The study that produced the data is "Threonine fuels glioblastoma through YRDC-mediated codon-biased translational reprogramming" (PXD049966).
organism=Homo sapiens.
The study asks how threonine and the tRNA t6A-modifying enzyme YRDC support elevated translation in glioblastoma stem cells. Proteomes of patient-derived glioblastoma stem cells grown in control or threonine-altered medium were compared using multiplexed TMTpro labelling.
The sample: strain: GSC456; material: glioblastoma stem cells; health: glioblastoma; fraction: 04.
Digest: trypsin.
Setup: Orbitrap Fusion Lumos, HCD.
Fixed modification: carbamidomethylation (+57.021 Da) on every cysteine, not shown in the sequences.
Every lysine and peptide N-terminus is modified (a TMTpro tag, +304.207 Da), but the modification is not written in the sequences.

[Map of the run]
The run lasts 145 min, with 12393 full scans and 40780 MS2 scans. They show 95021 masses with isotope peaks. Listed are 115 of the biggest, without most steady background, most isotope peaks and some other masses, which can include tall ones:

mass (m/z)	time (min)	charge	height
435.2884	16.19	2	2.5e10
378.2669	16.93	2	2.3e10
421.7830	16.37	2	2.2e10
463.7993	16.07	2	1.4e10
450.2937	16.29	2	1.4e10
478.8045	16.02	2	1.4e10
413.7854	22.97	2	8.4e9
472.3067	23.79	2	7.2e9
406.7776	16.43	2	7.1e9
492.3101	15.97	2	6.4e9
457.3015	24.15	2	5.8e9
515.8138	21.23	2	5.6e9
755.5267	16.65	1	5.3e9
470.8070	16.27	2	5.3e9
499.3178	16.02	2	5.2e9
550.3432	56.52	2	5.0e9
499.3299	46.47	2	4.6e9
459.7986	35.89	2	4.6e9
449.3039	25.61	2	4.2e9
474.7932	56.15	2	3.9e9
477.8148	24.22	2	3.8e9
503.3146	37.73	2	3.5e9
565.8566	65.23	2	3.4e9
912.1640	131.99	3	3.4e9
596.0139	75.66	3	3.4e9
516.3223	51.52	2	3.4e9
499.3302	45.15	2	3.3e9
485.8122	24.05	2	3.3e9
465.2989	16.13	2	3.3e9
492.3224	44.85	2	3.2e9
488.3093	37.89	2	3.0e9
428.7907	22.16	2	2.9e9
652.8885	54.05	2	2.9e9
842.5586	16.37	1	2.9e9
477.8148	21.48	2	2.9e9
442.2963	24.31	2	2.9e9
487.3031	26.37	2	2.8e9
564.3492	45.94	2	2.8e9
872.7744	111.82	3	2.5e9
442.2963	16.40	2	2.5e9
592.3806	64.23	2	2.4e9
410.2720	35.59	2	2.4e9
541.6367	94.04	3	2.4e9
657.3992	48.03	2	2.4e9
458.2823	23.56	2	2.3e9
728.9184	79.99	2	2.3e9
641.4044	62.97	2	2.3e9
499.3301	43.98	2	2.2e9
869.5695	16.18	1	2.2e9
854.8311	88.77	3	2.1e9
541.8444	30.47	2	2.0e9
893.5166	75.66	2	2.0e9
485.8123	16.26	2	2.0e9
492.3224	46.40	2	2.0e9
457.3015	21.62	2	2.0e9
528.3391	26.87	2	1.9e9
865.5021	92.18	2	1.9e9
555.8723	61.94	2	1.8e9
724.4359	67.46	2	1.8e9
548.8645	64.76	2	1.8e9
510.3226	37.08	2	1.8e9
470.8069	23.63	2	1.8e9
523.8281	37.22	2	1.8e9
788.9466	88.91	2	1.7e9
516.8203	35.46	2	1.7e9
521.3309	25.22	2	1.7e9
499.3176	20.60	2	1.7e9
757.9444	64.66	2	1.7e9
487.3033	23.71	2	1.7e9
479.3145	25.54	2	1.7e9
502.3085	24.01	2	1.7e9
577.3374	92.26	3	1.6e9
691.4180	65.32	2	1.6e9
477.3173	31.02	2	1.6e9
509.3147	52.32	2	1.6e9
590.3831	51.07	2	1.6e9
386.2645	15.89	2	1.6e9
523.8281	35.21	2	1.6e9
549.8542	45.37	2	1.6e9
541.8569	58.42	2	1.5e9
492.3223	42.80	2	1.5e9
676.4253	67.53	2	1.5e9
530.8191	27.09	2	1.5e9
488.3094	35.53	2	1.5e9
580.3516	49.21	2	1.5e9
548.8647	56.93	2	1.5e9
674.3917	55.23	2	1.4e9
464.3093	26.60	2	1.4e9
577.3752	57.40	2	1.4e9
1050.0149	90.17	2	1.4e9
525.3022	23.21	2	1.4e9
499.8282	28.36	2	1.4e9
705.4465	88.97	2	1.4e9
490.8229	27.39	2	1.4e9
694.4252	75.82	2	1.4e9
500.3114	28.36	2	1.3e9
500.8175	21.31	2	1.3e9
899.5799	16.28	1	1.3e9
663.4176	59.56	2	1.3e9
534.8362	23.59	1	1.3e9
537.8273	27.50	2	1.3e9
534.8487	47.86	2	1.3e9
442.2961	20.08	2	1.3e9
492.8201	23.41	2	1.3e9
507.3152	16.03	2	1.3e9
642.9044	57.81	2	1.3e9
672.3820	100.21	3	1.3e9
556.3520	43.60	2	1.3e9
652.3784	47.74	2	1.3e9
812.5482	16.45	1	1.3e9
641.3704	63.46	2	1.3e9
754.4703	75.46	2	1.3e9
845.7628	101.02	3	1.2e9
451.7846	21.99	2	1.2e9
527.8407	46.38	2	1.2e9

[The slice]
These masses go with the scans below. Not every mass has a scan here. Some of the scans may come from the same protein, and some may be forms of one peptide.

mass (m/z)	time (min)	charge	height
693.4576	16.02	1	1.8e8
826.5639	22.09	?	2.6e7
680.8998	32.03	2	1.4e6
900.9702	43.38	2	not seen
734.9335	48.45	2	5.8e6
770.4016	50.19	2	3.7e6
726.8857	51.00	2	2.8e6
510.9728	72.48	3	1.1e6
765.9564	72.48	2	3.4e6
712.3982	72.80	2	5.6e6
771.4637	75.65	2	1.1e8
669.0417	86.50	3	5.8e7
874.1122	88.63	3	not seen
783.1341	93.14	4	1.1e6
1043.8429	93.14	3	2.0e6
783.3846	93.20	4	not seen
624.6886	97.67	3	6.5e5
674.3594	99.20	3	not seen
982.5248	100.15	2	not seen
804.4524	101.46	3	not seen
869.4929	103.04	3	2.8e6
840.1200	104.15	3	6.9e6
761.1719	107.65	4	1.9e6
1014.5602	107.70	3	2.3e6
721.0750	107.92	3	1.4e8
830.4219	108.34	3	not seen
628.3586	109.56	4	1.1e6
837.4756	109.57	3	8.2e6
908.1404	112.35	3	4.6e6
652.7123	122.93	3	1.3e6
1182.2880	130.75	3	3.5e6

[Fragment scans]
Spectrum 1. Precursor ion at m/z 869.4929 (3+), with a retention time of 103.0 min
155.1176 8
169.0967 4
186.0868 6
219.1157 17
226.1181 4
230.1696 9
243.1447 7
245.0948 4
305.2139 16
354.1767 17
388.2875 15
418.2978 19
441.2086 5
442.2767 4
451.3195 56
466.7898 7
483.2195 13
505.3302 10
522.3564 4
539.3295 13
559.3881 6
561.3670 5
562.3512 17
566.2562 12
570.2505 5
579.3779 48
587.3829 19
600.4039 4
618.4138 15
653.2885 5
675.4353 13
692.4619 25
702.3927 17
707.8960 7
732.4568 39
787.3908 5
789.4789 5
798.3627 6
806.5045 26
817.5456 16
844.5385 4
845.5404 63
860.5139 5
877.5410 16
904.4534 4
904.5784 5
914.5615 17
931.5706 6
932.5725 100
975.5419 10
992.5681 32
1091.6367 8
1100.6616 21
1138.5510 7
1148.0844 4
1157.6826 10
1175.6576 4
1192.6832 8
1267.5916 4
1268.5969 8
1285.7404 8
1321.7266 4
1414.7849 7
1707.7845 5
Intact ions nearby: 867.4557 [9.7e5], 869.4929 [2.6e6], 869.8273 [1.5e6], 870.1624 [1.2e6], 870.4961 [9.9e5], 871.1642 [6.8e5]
First choice: LSLGGISPAGQETVDANLQK (99%)
Protein: Metaxin-3 (MTX3, Q5HYI7)
Interpreted peaks: b7 at 932.5725; b6 at 845.5404; y1 at 451.3195; y2 at 579.3779; b5 at 732.4568; y6 at 992.5681; y4 at 806.5045; y3 at 692.4619; b9 at 1100.6616; b1 at 418.2978; y2-NH3 at 562.3512; internal PAGQ at 354.1767; b7-H2O at 914.5615; intact tag at 305.2139; a6 at 817.5456; y5 at 877.5410; b3 at 618.4138; internal PAGQE at 483.2195; b4 at 675.4353; b2 at 505.3302; b10 at 1157.6826; y6-NH3 at 975.5419; b11 at 1285.7404; y8 at 1192.6832; y7 at 1091.6367; b12 at 1414.7849; internal GQ at 186.0868; a7 at 904.5784; y2-H2O at 561.3670; y4-NH3 at 789.4789; y5-NH3 at 860.5139; internal PAG at 226.1181; b3-H2O at 600.4039; y8-NH3 at 1175.6576; y9 at 1321.7266; internal PA at 169.0967

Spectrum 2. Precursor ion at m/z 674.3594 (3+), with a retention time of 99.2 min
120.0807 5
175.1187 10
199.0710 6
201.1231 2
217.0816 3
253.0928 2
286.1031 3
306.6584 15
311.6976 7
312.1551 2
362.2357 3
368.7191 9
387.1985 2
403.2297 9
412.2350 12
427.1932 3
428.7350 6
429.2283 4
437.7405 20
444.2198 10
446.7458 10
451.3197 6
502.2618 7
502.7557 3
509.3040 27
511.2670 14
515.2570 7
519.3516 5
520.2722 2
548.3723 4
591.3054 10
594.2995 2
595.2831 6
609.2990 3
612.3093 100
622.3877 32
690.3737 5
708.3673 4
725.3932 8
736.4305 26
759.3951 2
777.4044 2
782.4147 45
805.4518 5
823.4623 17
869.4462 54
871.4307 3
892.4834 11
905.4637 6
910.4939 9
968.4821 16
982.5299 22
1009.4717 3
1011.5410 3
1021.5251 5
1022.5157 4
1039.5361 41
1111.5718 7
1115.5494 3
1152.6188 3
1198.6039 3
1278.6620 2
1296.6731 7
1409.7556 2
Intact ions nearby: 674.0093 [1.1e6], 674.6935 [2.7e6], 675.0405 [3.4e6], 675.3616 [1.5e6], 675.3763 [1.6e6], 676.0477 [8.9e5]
First choice: GFLNSSELSGLPAGPDR (99%)
Protein: Elongation factor Ts, mitochondrial (TSFM, P43897)
Interpreted peaks: y6 at 612.3093; y9 at 869.4462; y8 at 782.4147; b7 at 1039.5361; b3 at 622.3877; b2 at 509.3040; b4 at 736.4305; y10 at 982.5299; b5 at 823.4623; y6++ at 306.6584; b6-H2O at 892.4834; y1 at 175.1187; y4 at 444.2198; b6 at 910.4939; y7 at 725.3932; y11 at 1111.5718; b10 at 1296.6731; y5 at 515.2570; internal SE-H2O at 199.0710; y6-NH3 at 595.2831; b5-H2O at 805.4518; immonium F at 120.0807; b7-H2O at 1021.5251; b7-NH3 at 1022.5157; y7-NH3 at 708.3673; a7 at 1011.5410; internal SE at 217.0816; y4-NH3 at 427.1932; b1 at 362.2357; b8 at 1152.6188; y12 at 1198.6039; b11 at 1409.7556; internal LS at 201.1231; y3 at 387.1985; y6-H2O at 594.2995; b10-H2O at 1278.6620

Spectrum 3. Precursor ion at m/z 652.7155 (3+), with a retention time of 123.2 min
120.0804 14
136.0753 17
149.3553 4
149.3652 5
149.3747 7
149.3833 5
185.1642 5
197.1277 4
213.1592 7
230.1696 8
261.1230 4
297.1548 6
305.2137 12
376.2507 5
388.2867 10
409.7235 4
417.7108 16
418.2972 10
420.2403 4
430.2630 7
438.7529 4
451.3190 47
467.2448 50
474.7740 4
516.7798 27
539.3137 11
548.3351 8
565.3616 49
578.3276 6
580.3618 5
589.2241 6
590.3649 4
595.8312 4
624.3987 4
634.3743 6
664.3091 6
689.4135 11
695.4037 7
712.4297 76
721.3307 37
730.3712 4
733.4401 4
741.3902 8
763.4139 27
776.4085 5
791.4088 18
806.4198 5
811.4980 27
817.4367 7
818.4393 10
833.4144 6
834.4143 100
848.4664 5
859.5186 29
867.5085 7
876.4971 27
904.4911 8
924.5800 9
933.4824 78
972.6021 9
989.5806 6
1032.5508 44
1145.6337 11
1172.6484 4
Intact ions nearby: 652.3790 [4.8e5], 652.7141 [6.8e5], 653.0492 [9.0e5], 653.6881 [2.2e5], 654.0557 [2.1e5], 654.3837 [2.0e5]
First choice: DEDGLVVLVFNK (99%)
Protein: Nucleoporin p54 (NUP54, Q7Z3B4)
Interpreted peaks: b5 at 834.4143; b6 at 933.4824; y3 at 712.4297; y2 at 565.3616; y1 at 451.3190; b7 at 1032.5508; b4 at 721.3307; y4 at 811.4980; immonium F at 120.0804; intact tag at 305.2137; b8 at 1145.6337; y5 at 924.5800; y2-NH3 at 548.3351; internal LV at 213.1592; y3-NH3 at 695.4037; b3 at 664.3091; internal LV-CO at 185.1642; a5 at 806.4198; b1 at 420.2403

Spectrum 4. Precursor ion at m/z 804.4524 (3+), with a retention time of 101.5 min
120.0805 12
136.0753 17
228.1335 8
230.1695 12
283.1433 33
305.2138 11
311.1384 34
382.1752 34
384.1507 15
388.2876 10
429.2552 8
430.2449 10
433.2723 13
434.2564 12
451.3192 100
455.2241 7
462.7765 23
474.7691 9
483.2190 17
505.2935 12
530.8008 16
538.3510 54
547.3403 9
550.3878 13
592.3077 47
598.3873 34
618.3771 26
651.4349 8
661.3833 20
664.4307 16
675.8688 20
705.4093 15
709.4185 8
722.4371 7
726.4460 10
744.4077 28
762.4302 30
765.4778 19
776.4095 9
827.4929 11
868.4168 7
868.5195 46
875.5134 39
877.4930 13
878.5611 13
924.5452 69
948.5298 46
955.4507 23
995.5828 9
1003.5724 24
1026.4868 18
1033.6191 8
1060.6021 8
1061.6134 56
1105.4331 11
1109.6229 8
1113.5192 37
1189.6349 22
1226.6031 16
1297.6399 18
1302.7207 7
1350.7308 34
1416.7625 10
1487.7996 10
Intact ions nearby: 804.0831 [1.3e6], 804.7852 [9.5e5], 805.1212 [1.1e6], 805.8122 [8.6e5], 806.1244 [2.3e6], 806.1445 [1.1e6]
First choice: QLDTIQGELNAPTQFK (99%)
Protein: Nucleoporin p54 (NUP54, Q7Z3B4)
Interpreted peaks: y1 at 451.3192; y5 at 924.5452; b5 at 875.5134; y2 at 598.3873; b4 at 762.4302; b6 at 1003.5724; y5++ at 462.7765; b8 at 1189.6349; b3 at 661.3833; b1 at 433.2723; immonium F at 120.0805; intact tag at 305.2138; y4 at 827.4929; b11 at 1487.7996; b10 at 1416.7625; y3 at 726.4460; y6 at 995.5828; y3-NH3 at 709.4185; y7 at 1109.6229; b7 at 1060.6021; b9 at 1302.7207

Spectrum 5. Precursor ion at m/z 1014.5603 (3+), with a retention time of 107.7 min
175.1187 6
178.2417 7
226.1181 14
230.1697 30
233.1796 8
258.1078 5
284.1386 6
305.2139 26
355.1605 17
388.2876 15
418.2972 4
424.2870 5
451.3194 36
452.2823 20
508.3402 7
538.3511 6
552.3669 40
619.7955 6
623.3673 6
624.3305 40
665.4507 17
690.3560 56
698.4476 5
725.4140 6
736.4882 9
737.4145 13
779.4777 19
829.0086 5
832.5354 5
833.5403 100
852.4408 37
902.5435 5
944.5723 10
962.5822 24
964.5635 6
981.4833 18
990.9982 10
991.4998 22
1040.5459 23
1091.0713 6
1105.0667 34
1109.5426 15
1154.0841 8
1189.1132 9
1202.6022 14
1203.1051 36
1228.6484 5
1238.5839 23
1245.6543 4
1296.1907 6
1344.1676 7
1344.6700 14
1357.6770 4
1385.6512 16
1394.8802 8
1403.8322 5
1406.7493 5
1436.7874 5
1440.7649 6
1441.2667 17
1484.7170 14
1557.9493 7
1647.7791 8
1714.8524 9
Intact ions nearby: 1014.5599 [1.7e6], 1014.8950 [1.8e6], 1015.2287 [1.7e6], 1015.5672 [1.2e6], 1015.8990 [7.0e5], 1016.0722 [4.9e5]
First choice: FGDLDEQEFVYKEPAITK (99%)
Protein: Dedicator of cytokinesis protein 7 (DOCK7, Q96N67) (or a close relative)
Interpreted peaks: y5 at 833.5403; b3 at 624.3305; y2 at 552.3669; b5 at 852.4408; y1 at 451.3194; b13++ at 1105.0667; intact tag at 305.2139; y6 at 962.5822; b12++ at 1040.5459; b8 at 1238.5839; b1 at 452.2823; y8++ at 779.4777; b6 at 981.4833; y3 at 665.4507; b9 at 1385.6512; b7 at 1109.5426; b10 at 1484.7170; b4 at 737.4145; y6-H2O at 944.5723; b15++ at 1189.1132; y4 at 736.4882; y7 at 1394.8802; b11 at 1647.7791; y8 at 1557.9493; internal YKE at 725.4140; a1 at 424.2870; internal EQ at 258.1078; y10++ at 902.5435; y9++ at 829.0086; b16++ at 1245.6543

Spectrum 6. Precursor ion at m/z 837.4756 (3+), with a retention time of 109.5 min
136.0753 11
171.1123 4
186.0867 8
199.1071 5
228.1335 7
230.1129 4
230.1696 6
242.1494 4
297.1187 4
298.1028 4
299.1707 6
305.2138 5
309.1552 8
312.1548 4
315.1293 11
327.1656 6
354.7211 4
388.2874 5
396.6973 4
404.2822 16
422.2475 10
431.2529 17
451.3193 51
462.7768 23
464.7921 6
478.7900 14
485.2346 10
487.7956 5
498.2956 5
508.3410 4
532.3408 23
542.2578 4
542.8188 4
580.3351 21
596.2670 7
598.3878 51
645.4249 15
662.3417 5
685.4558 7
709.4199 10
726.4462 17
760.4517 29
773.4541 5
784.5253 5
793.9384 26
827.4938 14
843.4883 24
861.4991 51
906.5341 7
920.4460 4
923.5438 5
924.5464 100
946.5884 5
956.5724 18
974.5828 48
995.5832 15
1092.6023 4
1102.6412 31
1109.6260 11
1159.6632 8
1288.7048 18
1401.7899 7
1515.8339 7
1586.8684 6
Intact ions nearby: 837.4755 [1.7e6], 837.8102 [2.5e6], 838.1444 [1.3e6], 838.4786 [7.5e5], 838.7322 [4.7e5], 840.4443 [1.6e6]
Against scan 4, this peptide measures about 99.07 Da heavier. Recurring here: scan 4's y1, y2, y3, y4, y5, y5++, y6 and y7. Moved by the same mass: that scan's b1 to 532.3408 (b2 here), b3 to 760.4517 (b4 here), b4 to 861.4991 (b5 here), b5 to 974.5828 (b6 here), b6 to 1102.6412 (b7 here).
First choice: VQLDTIQGELNAPTQFK (99%)
Protein: Nucleoporin p54 (NUP54, Q7Z3B4)
Interpreted peaks: y5 at 924.5464; b5 at 861.4991; y1 at 451.3193; y2 at 598.3878; b6 at 974.5828; b7 at 1102.6412; b4 at 760.4517; b5-H2O at 843.4883; y5++ at 462.7768; b2 at 532.3408; b6-H2O at 956.5724; b9 at 1288.7048; y3 at 726.4462; b1 at 404.2822; y6 at 995.5832; b3 at 645.4249; y4 at 827.4938; y7 at 1109.6260; internal QGE at 315.1293; y3-NH3 at 709.4199; internal QG at 186.0867; b8 at 1159.6632; internal PTQ-H2O at 309.1552; internal LN at 228.1335; b11 at 1515.8339; y5-H2O at 906.5341; b10 at 1401.7899; internal PTQ at 327.1656; b12 at 1586.8684; internal IQG at 299.1707; y6++ at 498.2956; intact tag at 305.2138; a6 at 946.5884; internal PT at 199.1071; internal TQ at 230.1129; y7-NH3 at 1092.6023; internal QL at 242.1494; internal QGE-H2O at 297.1187; internal PT-CO at 171.1123

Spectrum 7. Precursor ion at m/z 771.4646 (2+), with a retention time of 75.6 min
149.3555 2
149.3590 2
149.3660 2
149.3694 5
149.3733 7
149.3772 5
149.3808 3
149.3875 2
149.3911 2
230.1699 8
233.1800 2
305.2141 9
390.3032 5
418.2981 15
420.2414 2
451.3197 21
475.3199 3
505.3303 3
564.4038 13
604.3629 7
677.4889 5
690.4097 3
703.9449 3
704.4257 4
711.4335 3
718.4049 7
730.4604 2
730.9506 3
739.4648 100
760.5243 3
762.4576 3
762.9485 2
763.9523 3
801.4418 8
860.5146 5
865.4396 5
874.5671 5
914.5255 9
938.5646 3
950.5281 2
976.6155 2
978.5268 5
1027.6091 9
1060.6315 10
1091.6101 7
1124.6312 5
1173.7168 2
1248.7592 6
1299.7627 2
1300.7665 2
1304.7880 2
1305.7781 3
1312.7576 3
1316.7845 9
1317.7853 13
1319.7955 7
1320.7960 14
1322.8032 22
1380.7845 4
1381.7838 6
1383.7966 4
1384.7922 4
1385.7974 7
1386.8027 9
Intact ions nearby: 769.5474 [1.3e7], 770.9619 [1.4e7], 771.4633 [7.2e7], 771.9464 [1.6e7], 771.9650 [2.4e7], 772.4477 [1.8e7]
First choice: LGENM[Oxidation]ILK (99%)
Protein: Elongation factor Ts, mitochondrial (TSFM, P43897)
Interpreted peaks: prec-CH4SO++ at 739.4648; y1 at 451.3197; b1 at 418.2981; y2 at 564.4038; y7-CH4SO at 1060.6315; intact tag at 305.2141; b7-CH4SO at 1027.6091; b6-CH4SO at 914.5255; b5-CH4SO at 801.4418; b4 at 718.4049; b3 at 604.3629; b7 at 1091.6101; y5-CH4SO at 874.5671; y7 at 1124.6312; b6 at 978.5268; a1 at 390.3032; b5 at 865.4396; y3 at 677.4889; y4-CH4SO at 760.5243; prec-H2O++ at 762.4576; y5 at 938.5646; b2 at 475.3199; a4 at 690.4097; prec-NH3++ at 762.9485; a6 at 950.5281

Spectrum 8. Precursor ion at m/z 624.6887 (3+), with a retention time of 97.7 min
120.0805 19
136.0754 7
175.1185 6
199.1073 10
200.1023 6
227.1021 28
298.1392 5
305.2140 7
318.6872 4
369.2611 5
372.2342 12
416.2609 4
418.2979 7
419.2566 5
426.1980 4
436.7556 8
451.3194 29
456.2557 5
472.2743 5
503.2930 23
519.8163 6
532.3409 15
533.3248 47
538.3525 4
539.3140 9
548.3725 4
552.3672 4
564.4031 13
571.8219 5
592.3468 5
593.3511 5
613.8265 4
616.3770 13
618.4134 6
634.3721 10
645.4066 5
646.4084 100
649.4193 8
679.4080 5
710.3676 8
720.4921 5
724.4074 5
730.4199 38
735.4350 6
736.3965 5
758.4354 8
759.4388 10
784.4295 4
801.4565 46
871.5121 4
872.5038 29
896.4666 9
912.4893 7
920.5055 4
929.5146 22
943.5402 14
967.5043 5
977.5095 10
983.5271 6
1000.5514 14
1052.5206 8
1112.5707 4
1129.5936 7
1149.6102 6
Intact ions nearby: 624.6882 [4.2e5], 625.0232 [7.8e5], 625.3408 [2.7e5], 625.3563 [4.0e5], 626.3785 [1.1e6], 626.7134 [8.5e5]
First choice: IDLPEAQANLSQLR (99%)
Protein: Mitochondrial ribosome-associated GTPase 2 (MTG2, Q9H4K7)
Interpreted peaks: b3 at 646.4084; b2 at 533.3248; y7 at 801.4565; y6 at 730.4199; b5 at 872.5038; internal PE at 227.1021; y4 at 503.2930; y8 at 929.5146; y9 at 1000.5514; b6 at 943.5402; y5 at 616.3770; internal PE-CO at 199.1073; y10 at 1129.5936; y8-NH3 at 912.4893; b1 at 418.2979; intact tag at 305.2140; y9-NH3 at 983.5271; internal AQ at 200.1023; y1 at 175.1185; a3 at 618.4134; y8-H2O++ at 456.2557; internal PEA at 298.1392; y10-NH3 at 1112.5707; y7-NH3 at 784.4295; internal PEAQ at 426.1980; y11++ at 613.8265; y3 at 416.2609

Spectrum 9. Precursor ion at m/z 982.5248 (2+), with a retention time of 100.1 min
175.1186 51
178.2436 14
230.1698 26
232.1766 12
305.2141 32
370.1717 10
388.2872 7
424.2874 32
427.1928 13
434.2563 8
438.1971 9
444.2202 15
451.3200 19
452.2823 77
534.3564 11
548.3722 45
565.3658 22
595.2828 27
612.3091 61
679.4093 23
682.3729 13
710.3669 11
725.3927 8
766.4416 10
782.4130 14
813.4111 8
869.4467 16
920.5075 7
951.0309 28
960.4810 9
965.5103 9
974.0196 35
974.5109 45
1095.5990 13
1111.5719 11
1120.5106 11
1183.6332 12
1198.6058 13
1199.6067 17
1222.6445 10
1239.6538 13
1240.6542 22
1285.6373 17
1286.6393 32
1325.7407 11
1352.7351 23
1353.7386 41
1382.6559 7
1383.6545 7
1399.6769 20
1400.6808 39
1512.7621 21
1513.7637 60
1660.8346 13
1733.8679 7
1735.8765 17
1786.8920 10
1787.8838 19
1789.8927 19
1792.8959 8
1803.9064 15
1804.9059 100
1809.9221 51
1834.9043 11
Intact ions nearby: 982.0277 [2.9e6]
Relative to scan 2, the neutral mass is about 57.02 Da lighter. Recurring here: that scan's y1, y4, y6, y7, y8, y9, y11 and y12. Moved by the same mass: scan 2's b2 to 452.2823 (b1 here), b3 to 565.3658 (b2 here), b4 to 679.4093 (b3 here), b5 to 766.4416 (b4 here), b8 to 1095.5990 (b7 here).
First choice: FLNSSELSGLPAGPDR (99%)
Protein: Elongation factor Ts, mitochondrial (TSFM, P43897)
Interpreted peaks: b1 at 452.2823; y6 at 612.3091; y1 at 175.1186; intact tag at 305.2141; a1 at 424.2874; y6-NH3 at 595.2828; b10 at 1352.7351; b3 at 679.4093; b2 at 565.3658; y15 at 1512.7621; y14 at 1399.6769; y13 at 1285.6373; y12 iso1 at 1199.6067; y9 at 869.4467; y4 at 444.2202; y8 at 782.4130; y4-NH3 at 427.1928; y12 at 1198.6058; b7 at 1095.5990; b9 at 1239.6538; y11 at 1111.5719; b4 at 766.4416; y3-NH3 at 370.1717; y10-NH3 at 965.5103; internal PAGPD at 438.1971; y7 at 725.3927; y14-NH3 iso1 at 1383.6545; y14-NH3 at 1382.6559

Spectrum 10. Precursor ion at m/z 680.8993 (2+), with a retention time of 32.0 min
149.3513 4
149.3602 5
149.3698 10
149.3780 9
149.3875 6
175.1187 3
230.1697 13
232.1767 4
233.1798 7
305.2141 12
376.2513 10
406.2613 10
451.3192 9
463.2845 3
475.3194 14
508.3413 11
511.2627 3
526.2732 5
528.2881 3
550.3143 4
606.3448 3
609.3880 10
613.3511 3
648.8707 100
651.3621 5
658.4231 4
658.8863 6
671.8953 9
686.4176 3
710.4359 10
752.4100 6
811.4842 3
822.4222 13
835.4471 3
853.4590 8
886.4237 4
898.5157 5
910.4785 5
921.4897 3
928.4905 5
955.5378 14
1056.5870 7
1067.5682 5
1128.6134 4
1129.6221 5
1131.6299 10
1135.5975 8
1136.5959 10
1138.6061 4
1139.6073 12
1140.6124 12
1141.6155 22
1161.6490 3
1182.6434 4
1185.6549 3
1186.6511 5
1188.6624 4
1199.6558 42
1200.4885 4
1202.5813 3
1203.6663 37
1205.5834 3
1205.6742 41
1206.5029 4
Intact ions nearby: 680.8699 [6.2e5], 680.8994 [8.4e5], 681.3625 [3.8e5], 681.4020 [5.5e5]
First choice: TGSTTTGK (99%)
Protein: Succinate-semialdehyde dehydrogenase, mitochondrial (ALDH5A1, P51649)
Interpreted peaks: y7 at 955.5378; intact tag at 305.2141; y2 at 508.3413; y3 at 609.3880; b1 at 406.2613; y4 at 710.4359; prec-H2O++ at 671.8953; y1 at 451.3192; b6 at 853.4590; b5 at 752.4100; b4 at 651.3621; b7 at 910.4785; y6 at 898.5157; b3 at 550.3143; y5 at 811.4842; b6-H2O at 835.4471; b2 at 463.2845

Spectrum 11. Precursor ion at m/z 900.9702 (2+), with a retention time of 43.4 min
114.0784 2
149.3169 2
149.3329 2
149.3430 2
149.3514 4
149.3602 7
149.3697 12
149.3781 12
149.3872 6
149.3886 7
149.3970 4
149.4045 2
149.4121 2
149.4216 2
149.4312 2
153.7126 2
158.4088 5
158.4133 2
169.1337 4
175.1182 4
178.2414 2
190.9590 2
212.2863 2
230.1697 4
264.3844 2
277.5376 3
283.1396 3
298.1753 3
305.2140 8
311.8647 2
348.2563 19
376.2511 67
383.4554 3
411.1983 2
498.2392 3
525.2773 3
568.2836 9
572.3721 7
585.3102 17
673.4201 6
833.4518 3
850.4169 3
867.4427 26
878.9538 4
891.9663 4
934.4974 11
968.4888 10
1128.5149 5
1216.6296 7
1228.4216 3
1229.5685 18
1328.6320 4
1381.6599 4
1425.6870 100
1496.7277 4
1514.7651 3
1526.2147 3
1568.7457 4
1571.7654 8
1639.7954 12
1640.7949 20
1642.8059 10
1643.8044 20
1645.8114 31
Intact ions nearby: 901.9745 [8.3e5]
First choice: APVTCTPGQPGQQR (99%)
Protein: Mitochondrial ribosome-associated GTPase 2 (MTG2, Q9H4K7)
Interpreted peaks: y13 at 1425.6870; b1 at 376.2511; y8 at 867.4427; a1 at 348.2563; y11 at 1229.5685; y5 at 585.3102; b6 at 934.4974; y9 at 968.4888; y5-NH3 at 568.2836; intact tag at 305.2140; b3 at 572.3721; b9 at 1216.6296; b4 at 673.4201; y10 at 1128.5149; prec-H2O++ at 891.9663; y1 at 175.1182; y12 at 1328.6320; y8-NH3 at 850.4169; b5 at 833.4518; internal PGQ at 283.1396; internal PVT at 298.1753; internal QPGQ at 411.1983

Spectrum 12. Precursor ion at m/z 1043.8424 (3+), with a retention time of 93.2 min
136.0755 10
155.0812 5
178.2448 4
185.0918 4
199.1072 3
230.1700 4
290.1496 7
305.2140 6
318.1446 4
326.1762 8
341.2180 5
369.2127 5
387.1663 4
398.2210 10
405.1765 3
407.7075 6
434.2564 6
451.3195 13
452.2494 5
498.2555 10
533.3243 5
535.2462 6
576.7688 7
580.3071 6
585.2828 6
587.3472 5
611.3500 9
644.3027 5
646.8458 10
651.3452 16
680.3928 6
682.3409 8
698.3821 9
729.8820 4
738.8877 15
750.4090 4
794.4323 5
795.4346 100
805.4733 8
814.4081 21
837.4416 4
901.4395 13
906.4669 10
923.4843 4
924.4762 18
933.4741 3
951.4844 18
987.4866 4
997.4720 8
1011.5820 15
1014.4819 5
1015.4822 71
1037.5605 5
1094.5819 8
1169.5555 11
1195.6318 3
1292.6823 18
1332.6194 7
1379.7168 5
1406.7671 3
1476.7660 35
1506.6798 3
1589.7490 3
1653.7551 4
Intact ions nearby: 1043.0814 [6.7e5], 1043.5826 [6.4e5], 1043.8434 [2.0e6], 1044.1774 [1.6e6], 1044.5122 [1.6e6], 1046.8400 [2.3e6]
First choice: M[Oxidation]QAYSNPGYSSFPSPTGLEPSCK (99%)
Protein: E3 ubiquitin-protein ligase rififylin (RFFL, Q8WZ73)
Interpreted peaks: y4 at 795.4346; b6 at 1015.4822; y11 at 1476.7660; b4 at 814.4081; b6-CH4SO at 951.4844; y5 at 924.4762; y9 at 1292.6823; b3 at 651.3452; y11++ at 738.8877; y1 at 451.3195; b5 at 901.4395; b8 at 1169.5555; immonium Y at 136.0755; internal PTGLE at 498.2555; y5-H2O at 906.4669; y4++ at 398.2210; y9++ at 646.8458; y3 at 698.3821; y2 at 611.3500; y7 at 1094.5819; b6-H2O at 997.4720; b9 at 1332.6194; b2 at 580.3071; intact tag at 305.2140; internal PG at 155.0812; internal PTGL at 369.2127; b1 at 452.2494; y6 at 1037.5605; y10 at 1379.7168; b3-CH4SO at 587.3472; b5-CH4SO at 837.4416; internal PGY at 318.1446; b4-CH4SO at 750.4090; a6 at 987.4866; internal PS at 185.0918; b12 at 1653.7551; y11-H2O++ at 729.8820; internal PGYS at 405.1765; internal PT at 199.1072; b11 at 1506.6798; y8 at 1195.6318; b12-CH4SO at 1589.7490

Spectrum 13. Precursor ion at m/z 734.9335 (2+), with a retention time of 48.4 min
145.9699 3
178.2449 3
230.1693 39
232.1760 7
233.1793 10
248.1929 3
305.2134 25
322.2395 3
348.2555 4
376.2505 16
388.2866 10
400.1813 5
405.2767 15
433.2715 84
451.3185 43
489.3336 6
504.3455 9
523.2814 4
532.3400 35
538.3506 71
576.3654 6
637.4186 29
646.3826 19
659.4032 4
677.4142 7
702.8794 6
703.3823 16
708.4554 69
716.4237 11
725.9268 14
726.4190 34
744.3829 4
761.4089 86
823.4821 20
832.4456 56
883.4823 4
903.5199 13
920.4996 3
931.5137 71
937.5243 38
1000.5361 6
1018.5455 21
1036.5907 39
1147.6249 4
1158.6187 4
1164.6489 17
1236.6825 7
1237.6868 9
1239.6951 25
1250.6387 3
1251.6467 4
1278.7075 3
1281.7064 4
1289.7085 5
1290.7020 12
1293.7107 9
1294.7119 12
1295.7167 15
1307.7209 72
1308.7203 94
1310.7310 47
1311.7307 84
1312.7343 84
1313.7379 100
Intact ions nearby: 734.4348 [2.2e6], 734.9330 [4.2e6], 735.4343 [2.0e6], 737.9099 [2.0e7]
First choice: QVNDAVSK (99%)
Protein: Succinate-semialdehyde dehydrogenase, mitochondrial (ALDH5A1, P51649)
Interpreted peaks: b4 at 761.4089; b1 at 433.2715; b6 at 931.5137; y2 at 538.3506; y4 at 708.4554; b5 at 832.4456; y1 at 451.3185; y7 at 1036.5907; y6 at 937.5243; b2 at 532.3400; prec-NH3++ at 726.4190; y3 at 637.4186; intact tag at 305.2134; b7 at 1018.5455; y5 at 823.4821; b3 at 646.3826; a1 at 405.2767; prec-H2O++ at 725.9268; a6 at 903.5199; a2 at 504.3455; b7-H2O at 1000.5361; internal VNDA at 400.1813; b4-NH3 at 744.3829; y6-NH3 at 920.4996

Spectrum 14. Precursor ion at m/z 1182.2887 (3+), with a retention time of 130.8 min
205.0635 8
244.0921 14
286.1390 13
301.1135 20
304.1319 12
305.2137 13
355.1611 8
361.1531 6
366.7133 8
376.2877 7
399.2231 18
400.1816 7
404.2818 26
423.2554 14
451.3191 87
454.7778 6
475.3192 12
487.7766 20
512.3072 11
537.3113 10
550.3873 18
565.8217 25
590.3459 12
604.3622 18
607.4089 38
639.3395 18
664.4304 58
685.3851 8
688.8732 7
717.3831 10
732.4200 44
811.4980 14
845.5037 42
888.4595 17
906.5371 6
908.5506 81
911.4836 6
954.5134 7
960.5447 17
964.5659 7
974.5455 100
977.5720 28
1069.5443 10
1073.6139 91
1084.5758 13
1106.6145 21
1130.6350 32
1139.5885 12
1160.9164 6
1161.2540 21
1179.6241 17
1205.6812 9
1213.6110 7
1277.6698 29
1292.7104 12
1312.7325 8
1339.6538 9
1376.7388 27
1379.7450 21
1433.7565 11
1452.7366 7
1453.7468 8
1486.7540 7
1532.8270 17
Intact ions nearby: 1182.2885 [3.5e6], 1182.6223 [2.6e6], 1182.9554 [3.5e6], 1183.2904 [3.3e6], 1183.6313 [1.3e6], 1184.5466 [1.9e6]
First choice: VAEQLEVGM[Oxidation]VGVNEGLISSVECP[Oxidation]FGGVK (70%); or other (30%)
Protein: Succinate-semialdehyde dehydrogenase, mitochondrial (ALDH5A1, P51649), if the peptide is right
Interpreted peaks: b6 at 974.5455; b7 at 1073.6139; y1 at 451.3191; y4 at 664.4304; b4 at 732.4200; b5 at 845.5037; y3 at 607.4089; b8 at 1130.6350; b9 at 1277.6698; b10 at 1376.7388; b1 at 404.2818; internal NEG at 301.1135; internal LEVG at 399.2231; y2 at 550.3873; b3 at 604.3622; b12 at 1532.8270; internal NE at 244.0921; y5 at 811.4980; y7 at 1084.5758; intact tag at 305.2137; internal EVG at 286.1390; b2 at 475.3192; internal VGM[Oxidation] at 304.1319; b11 at 1433.7565; internal GM[Oxidation] at 205.0635; b10-CH4SO at 1312.7325; a1 at 376.2877; y8 at 1213.6110; y11 at 1486.7540; internal GVNE at 400.1816; internal GM[Oxidation]VG at 361.1531

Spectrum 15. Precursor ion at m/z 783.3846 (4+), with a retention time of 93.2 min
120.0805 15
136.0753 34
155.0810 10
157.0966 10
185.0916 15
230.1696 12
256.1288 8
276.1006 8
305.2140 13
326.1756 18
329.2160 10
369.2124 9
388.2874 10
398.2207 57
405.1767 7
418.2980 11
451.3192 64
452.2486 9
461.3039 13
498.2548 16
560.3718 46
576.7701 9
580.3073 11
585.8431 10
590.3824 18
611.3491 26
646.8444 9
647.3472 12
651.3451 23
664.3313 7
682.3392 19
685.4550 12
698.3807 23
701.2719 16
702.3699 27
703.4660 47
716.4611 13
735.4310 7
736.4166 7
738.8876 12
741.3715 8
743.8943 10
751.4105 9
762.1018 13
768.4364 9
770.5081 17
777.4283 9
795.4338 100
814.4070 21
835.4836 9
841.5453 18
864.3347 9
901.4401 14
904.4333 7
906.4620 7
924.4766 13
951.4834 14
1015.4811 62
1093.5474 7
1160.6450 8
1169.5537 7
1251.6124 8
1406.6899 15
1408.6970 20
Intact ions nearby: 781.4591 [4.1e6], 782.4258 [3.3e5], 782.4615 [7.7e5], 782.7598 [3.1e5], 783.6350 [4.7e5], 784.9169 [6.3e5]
First choice: M[Oxidation]QAYSNPGYSSFPSPTGLEPSCK via the M+1 peak (99%)
Protein: E3 ubiquitin-protein ligase rififylin (RFFL, Q8WZ73)
Interpreted peaks: y4 at 795.4338; y1 at 451.3192; b6 at 1015.4811; y4++ at 398.2207; immonium Y at 136.0753; y2 at 611.3491; b3 at 651.3451; y3 at 698.3807; b4 at 814.4070; internal PTGLE at 498.2548; internal PS at 185.0916; immonium F at 120.0805; b5 at 901.4401; b6-CH4SO at 951.4834; y5 at 924.4766; intact tag at 305.2140; y11++ at 738.8876; y9++ iso1 at 647.3472; b2 at 580.3073; internal PG at 155.0810; internal PS-CO at 157.0966; y4-H2O at 777.4283; b1 at 452.2486; y9++ at 646.8444; internal PTGL at 369.2124; internal PTG at 256.1288; b8 at 1169.5537; internal PGYS at 405.1767; y5-H2O at 906.4620

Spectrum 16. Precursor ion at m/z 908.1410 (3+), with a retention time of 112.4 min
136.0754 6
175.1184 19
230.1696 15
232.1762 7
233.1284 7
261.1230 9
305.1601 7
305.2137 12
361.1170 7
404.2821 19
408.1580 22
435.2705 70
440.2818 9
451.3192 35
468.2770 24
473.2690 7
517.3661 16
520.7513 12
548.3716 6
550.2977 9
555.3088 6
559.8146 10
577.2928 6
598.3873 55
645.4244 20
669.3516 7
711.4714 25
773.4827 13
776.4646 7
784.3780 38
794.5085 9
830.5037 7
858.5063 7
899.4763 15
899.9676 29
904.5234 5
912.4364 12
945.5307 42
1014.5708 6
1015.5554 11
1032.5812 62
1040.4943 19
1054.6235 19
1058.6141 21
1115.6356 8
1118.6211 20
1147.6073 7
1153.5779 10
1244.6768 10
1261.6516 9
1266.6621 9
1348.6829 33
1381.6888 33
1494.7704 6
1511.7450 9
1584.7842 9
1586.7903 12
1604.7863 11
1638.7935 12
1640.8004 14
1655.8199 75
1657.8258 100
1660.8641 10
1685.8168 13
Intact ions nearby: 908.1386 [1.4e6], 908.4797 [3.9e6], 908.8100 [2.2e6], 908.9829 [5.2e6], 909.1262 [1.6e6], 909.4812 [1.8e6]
First choice: VLQQGDIGECAEPYM[Oxidation]IFK (99%)
Protein: Dedicator of cytokinesis protein 7 (DOCK7, Q96N67)
Interpreted peaks: y2 at 598.3873; b6 at 945.5307; y1 at 451.3192; y3 at 711.4714; internal PYM[Oxidation] at 408.1580; b7 at 1058.6141; y6 at 1118.6211; b3 at 645.4244; y6-CH4SO at 1054.6235; b1 at 404.2821; b2 at 517.3661; b4 at 773.4827; intact tag at 305.2137; b12-H2O at 1586.7903; b12 at 1604.7863; b9 at 1244.6768; y6++ at 559.8146; y4-CH4SO at 794.5085; b8 at 1115.6356; y4 at 858.5063; b5 at 830.5037; internal ECA at 361.1170; immonium Y at 136.0754

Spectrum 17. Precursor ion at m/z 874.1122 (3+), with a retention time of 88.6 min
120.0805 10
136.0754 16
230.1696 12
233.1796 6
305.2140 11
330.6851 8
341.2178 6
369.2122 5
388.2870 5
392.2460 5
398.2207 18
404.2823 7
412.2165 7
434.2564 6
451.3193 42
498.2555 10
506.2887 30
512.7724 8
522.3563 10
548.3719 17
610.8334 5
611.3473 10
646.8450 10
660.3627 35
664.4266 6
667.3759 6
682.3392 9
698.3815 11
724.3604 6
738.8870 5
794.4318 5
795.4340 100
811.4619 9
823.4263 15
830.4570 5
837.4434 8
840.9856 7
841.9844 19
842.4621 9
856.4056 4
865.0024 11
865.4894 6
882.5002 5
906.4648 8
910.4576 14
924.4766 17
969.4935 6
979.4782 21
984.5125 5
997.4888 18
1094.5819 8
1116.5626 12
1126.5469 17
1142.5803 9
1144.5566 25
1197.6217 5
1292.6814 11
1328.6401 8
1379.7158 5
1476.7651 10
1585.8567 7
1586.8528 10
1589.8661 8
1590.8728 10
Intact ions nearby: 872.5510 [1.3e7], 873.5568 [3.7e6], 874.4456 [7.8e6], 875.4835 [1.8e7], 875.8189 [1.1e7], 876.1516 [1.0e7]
Relative to scan 12, the neutral mass is about 509.19 Da lighter. Recurring here: that scan's y4++, y5, y7, y9, y9++, y10, y11 and y11++. Moved by the same mass: scan 12's b5 to 392.2460 (b1 here), b6 to 506.2887 (b2 here), b8 to 660.3627 (b4 here), b9 to 823.4263 (b5 here), b11 to 997.4888 (b7 here).
First choice: SNPGYSSFPSPTGLEPSCK (99%)
Protein: E3 ubiquitin-protein ligase rififylin (RFFL, Q8WZ73)
Interpreted peaks: y4 at 795.4340; y1 at 451.3193; b4 at 660.3627; b2 at 506.2887; b8 at 1144.5566; b7-H2O at 979.4782; y4++ at 398.2207; b7 at 997.4888; y5 at 924.4766; b8-H2O at 1126.5469; immonium Y at 136.0754; b5 at 823.4263; b6 at 910.4576; a8 at 1116.5626; intact tag at 305.2140; y3 at 698.3815; y9 at 1292.6814; internal PTGLE at 498.2555; y2 at 611.3473; immonium F at 120.0805; y9++ at 646.8450; y11 at 1476.7651; b10 at 1328.6401; y5-H2O at 906.4648; y7 at 1094.5819; a7 at 969.4935; b1 at 392.2460; y11++ at 738.8870; internal PTGL at 369.2122; y10 at 1379.7158

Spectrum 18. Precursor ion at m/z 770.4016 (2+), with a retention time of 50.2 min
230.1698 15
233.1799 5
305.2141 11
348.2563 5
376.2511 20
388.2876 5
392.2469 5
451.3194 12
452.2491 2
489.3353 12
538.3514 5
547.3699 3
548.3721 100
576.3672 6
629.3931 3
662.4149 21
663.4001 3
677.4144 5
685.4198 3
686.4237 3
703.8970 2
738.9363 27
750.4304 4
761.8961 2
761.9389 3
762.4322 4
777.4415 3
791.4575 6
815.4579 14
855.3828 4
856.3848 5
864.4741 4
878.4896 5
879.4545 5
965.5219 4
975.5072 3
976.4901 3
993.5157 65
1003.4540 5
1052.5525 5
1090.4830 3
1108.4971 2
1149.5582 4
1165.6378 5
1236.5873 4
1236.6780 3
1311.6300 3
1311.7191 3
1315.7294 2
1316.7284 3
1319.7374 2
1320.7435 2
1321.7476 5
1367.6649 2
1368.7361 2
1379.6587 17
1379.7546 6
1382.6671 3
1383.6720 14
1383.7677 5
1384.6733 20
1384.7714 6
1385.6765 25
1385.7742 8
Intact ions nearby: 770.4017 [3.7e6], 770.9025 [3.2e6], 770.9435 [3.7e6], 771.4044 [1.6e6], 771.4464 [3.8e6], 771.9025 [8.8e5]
First choice: SSCSEFSK (90%)
Protein: Dedicator of cytokinesis protein 7 (DOCK7, Q96N67)
Interpreted peaks: y1 at 451.3194; intact tag at 305.2141; y2 at 538.3514; b1 at 392.2469; b5 at 855.3828; y3 at 685.4198

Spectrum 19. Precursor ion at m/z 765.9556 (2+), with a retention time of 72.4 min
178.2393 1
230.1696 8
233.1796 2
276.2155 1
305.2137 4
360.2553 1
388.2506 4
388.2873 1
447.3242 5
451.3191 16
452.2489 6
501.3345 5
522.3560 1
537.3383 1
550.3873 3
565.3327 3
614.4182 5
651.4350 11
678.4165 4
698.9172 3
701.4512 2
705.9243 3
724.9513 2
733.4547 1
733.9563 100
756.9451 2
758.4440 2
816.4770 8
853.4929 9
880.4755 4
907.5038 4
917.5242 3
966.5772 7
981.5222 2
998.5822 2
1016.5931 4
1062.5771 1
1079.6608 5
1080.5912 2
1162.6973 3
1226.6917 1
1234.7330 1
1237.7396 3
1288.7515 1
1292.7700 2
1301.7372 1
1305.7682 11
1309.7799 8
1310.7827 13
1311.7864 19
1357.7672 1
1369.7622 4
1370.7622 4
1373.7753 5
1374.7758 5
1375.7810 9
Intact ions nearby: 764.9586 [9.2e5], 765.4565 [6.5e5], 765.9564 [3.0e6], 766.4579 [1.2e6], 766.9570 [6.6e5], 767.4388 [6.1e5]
First choice: M[Oxidation]ILSDTVK (99%)
Protein: Dedicator of cytokinesis protein 7 (DOCK7, Q96N67)
Interpreted peaks: prec-CH4SO++ at 733.9563; y1 at 451.3191; y3 at 651.4350; y5 at 853.4929; b5-CH4SO at 816.4770; y6 at 966.5772; b1 at 452.2489; b3-CH4SO at 614.4182; y7 at 1079.6608; b2-CH4SO at 501.3345; b5 at 880.4755; intact tag at 305.2137; b3 at 678.4165; b7-CH4SO at 1016.5931; b2 at 565.3327; y2 at 550.3873; b6-CH4SO at 917.5242; prec-H2O++ at 756.9451; b7 at 1080.5912; b6 at 981.5222; b4-CH4SO at 701.4512; a2 at 537.3383; b7-H2O at 1062.5771

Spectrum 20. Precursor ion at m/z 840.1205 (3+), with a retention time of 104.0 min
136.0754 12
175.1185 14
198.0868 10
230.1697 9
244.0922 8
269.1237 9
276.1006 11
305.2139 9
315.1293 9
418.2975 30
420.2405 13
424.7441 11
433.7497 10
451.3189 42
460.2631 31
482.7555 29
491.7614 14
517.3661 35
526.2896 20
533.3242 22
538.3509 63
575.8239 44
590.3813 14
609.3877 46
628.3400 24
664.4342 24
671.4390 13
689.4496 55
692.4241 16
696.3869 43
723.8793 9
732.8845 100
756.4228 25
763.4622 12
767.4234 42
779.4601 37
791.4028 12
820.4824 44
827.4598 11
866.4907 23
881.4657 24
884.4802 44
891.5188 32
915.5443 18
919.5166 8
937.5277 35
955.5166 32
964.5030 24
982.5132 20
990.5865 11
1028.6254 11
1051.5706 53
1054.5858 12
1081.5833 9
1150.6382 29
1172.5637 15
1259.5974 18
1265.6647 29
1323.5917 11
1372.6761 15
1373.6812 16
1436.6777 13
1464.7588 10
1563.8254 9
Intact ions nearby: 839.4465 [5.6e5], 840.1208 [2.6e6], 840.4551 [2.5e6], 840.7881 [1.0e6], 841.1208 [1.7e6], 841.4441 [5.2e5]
First choice: IVFDSANVDQAVAGAM[Oxidation]ASK (99%)
Protein: Succinate-semialdehyde dehydrogenase, mitochondrial (ALDH5A1, P51649)
Interpreted peaks: y2 at 538.3509; b7 at 1051.5706; y3 at 609.3877; y6-CH4SO at 820.4824; y6 at 884.4802; y1 at 451.3189; b4 at 779.4601; b2 at 517.3661; b6 at 937.5277; y7 at 955.5166; y7-CH4SO at 891.5188; b1 at 418.2975; b8 at 1150.6382; b9 at 1265.6647; y4 at 756.4228; b3 at 664.4342; b5 at 866.4907; y4-CH4SO at 692.4241; y8 at 1054.5858; y5-CH4SO at 763.4622; internal GAM[Oxidation] at 276.1006; y5 at 827.4598; y8-CH4SO at 990.5865; b11 at 1464.7588; internal DQA at 315.1293; intact tag at 305.2139; b12 at 1563.8254; b6-H2O at 919.5166; internal DQ at 244.0922

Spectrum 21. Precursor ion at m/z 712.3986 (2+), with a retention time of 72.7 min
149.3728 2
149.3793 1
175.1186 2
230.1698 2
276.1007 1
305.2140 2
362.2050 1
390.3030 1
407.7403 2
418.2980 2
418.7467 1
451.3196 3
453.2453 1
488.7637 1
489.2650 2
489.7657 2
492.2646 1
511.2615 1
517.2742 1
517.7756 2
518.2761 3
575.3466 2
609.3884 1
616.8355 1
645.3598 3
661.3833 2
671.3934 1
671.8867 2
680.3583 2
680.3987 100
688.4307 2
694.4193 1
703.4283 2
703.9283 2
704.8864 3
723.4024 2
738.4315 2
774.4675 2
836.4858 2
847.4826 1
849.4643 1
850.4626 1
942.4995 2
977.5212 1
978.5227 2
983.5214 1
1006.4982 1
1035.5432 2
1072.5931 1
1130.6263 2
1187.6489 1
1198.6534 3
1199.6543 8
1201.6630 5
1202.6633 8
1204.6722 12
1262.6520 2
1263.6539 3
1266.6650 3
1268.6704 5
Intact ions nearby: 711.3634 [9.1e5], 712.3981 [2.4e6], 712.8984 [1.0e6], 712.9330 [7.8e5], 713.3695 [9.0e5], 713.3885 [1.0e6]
First choice: LNELM[Oxidation]SQIR (90%)
Protein: Nucleoporin p54 (NUP54, Q7Z3B4)
Interpreted peaks: prec-CH4SO++ at 680.3987; y1 at 175.1186; y8-CH4SO at 942.4995; b4 at 774.4675; b3 at 661.3833; b1 at 418.2980; intact tag at 305.2140; b7-CH4SO at 1072.5931; a1 at 390.3030; y8 at 1006.4982

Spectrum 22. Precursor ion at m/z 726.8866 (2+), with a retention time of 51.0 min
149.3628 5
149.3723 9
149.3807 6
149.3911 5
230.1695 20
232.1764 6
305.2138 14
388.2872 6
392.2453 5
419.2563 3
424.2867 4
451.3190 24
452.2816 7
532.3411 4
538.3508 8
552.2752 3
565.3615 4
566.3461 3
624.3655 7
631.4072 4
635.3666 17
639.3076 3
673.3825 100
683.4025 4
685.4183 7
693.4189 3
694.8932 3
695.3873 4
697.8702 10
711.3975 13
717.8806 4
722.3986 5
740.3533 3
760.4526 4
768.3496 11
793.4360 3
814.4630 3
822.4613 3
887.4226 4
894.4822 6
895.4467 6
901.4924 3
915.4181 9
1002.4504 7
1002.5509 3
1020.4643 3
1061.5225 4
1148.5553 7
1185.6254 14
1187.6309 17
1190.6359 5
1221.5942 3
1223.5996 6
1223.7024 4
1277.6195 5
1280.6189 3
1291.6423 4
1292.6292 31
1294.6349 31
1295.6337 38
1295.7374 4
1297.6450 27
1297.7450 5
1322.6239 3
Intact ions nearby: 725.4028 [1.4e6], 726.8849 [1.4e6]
Against scan 18, the neutral mass is about 87.03 Da lighter. Shared peaks include scan 18's b1, y1, y2 and y3. Moved by the same mass: scan 18's b5 to 768.3496 (b4 here).
First choice: SCSEFSK (99%)
Protein: Dedicator of cytokinesis protein 7 (DOCK7, Q96N67)
Interpreted peaks: y1 at 451.3190; intact tag at 305.2138; b4 at 768.3496; b5 at 915.4181; y2 at 538.3508; y3 at 685.4183; b6 at 1002.4504; b1 at 392.2453; y6 at 1061.5225; prec-H2O++ at 717.8806; a5 at 887.4226; y5 at 901.4924; b3 at 639.3076; y4 at 814.4630; a4 at 740.3533; b2 at 552.2752

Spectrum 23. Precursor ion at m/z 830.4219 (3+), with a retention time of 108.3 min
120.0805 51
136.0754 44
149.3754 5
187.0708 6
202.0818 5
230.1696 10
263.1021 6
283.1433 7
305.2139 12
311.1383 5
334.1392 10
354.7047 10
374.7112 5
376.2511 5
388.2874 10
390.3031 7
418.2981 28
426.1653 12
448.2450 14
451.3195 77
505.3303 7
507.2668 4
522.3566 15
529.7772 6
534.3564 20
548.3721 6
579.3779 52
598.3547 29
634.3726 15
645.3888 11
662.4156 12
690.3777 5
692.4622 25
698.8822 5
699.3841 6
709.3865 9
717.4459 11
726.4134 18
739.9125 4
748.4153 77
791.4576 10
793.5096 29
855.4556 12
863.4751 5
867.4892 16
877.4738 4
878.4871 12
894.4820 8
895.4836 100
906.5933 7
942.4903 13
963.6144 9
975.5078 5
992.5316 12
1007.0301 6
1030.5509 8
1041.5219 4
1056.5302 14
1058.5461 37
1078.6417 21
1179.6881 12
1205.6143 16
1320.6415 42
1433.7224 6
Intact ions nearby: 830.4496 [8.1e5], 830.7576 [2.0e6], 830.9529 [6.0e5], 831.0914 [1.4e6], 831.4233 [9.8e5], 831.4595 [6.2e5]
First choice: ISENFYFDLNSEQM[Oxidation]K (99%)
Protein: Dedicator of cytokinesis protein 7 (DOCK7, Q96N67)
Interpreted peaks: b5 at 895.4836; b4 at 748.4153; y1 at 451.3195; immonium F at 120.0805; immonium Y at 136.0754; b8 at 1320.6415; b6 at 1058.5461; y2 at 598.3547; b1 at 418.2981; y2-CH4SO at 534.3564; y3 at 726.4134; a5 at 867.4892; b7 at 1205.6143; b3 at 634.3726; y6 at 1056.5302; y5 at 942.4903; y3-CH4SO at 662.4156; y6-CH4SO at 992.5316; intact tag at 305.2139; internal YFD at 426.1653; y4 at 855.4556; y5-CH4SO at 878.4871; y4-CH4SO at 791.4576; y3-NH3 at 709.3865; a6 at 1030.5509; internal FY-CO at 283.1433; b2 at 505.3303; a1 at 390.3031; internal FD at 263.1021; b9 at 1433.7224; internal NS at 202.0818; internal FY at 311.1383; b6-NH3 at 1041.5219; b5-H2O at 877.4738

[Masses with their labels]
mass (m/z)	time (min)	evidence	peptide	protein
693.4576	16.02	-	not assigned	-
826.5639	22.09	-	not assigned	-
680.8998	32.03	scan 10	TGSTTTGK	ALDH5A1
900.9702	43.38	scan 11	APVTCTPGQPGQQR	MTG2
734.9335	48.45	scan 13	QVNDAVSK	ALDH5A1
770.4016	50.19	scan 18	SSCSEFSK	DOCK7
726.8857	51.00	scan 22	SCSEFSK	DOCK7
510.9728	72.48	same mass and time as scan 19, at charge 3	M[Oxidation]ILSDTVK	DOCK7
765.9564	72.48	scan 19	M[Oxidation]ILSDTVK	DOCK7
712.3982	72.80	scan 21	LNELM[Oxidation]SQIR	NUP54
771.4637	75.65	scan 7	LGENM[Oxidation]ILK	TSFM
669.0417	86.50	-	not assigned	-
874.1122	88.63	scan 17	SNPGYSSFPSPTGLEPSCK	RFFL
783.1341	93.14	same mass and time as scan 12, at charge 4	M[Oxidation]QAYSNPGYSSFPSPTGLEPSCK	RFFL
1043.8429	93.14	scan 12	M[Oxidation]QAYSNPGYSSFPSPTGLEPSCK	RFFL
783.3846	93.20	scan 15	M[Oxidation]QAYSNPGYSSFPSPTGLEPSCK via the M+1 peak	RFFL
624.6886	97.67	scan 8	IDLPEAQANLSQLR	MTG2
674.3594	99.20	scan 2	GFLNSSELSGLPAGPDR	TSFM
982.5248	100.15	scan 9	FLNSSELSGLPAGPDR	TSFM
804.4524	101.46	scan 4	QLDTIQGELNAPTQFK	NUP54
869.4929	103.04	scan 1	LSLGGISPAGQETVDANLQK	MTX3
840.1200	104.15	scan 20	IVFDSANVDQAVAGAM[Oxidation]ASK	ALDH5A1
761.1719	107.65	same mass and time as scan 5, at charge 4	FGDLDEQEFVYKEPAITK	DOCK7 (or a close relative)
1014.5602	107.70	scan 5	FGDLDEQEFVYKEPAITK	DOCK7 (or a close relative)
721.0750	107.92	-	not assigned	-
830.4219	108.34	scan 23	ISENFYFDLNSEQM[Oxidation]K	DOCK7
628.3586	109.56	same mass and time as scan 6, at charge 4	VQLDTIQGELNAPTQFK	NUP54
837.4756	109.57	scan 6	VQLDTIQGELNAPTQFK	NUP54
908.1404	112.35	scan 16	VLQQGDIGECAEPYM[Oxidation]IFK	DOCK7
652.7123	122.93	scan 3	DEDGLVVLVFNK	NUP54
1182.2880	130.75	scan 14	VAEQLEVGM[Oxidation]VGVNEGLISSVECP[Oxidation]FGGVK (uncertain)	ALDH5A1, if the peptide is right

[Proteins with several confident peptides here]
- Scans 2, 7 and 9: 3 peptides of Elongation factor Ts, mitochondrial (TSFM, P43897). These scans cover residues 162-178 and 193-200 of its 325 residues.
- Scans 3, 4, 6 and 21: 4 peptides of Nucleoporin p54 (NUP54, Q7Z3B4). These scans cover residues 186-197, 412-428 and 431-439 of its 507 residues.
- Scans 5, 16, 18, 19, 22 and 23: 6 peptides of Dedicator of cytokinesis protein 7 (DOCK7, Q96N67). These scans cover residues 296-310, 349-366, 606-613, 1651-1658 and 1852-1869 of its 2140 residues. 1 of the peptides could also come from a close relative.
- Scans 8 and 11: 2 peptides of Mitochondrial ribosome-associated GTPase 2 (MTG2, Q9H4K7). These scans cover residues 202-215 and 347-360 of its 406 residues.
- Scans 10, 13 and 20: 3 peptides of Succinate-semialdehyde dehydrogenase, mitochondrial (ALDH5A1, P51649). These scans cover residues 283-290, 314-332 and 395-402 of its 535 residues. Scan 14 may belong here too.
- Scans 12, 15 and 17: 2 peptides of E3 ubiquitin-protein ligase rififylin (RFFL, Q8WZ73). These scans cover residues 26-48 of its 363 residues.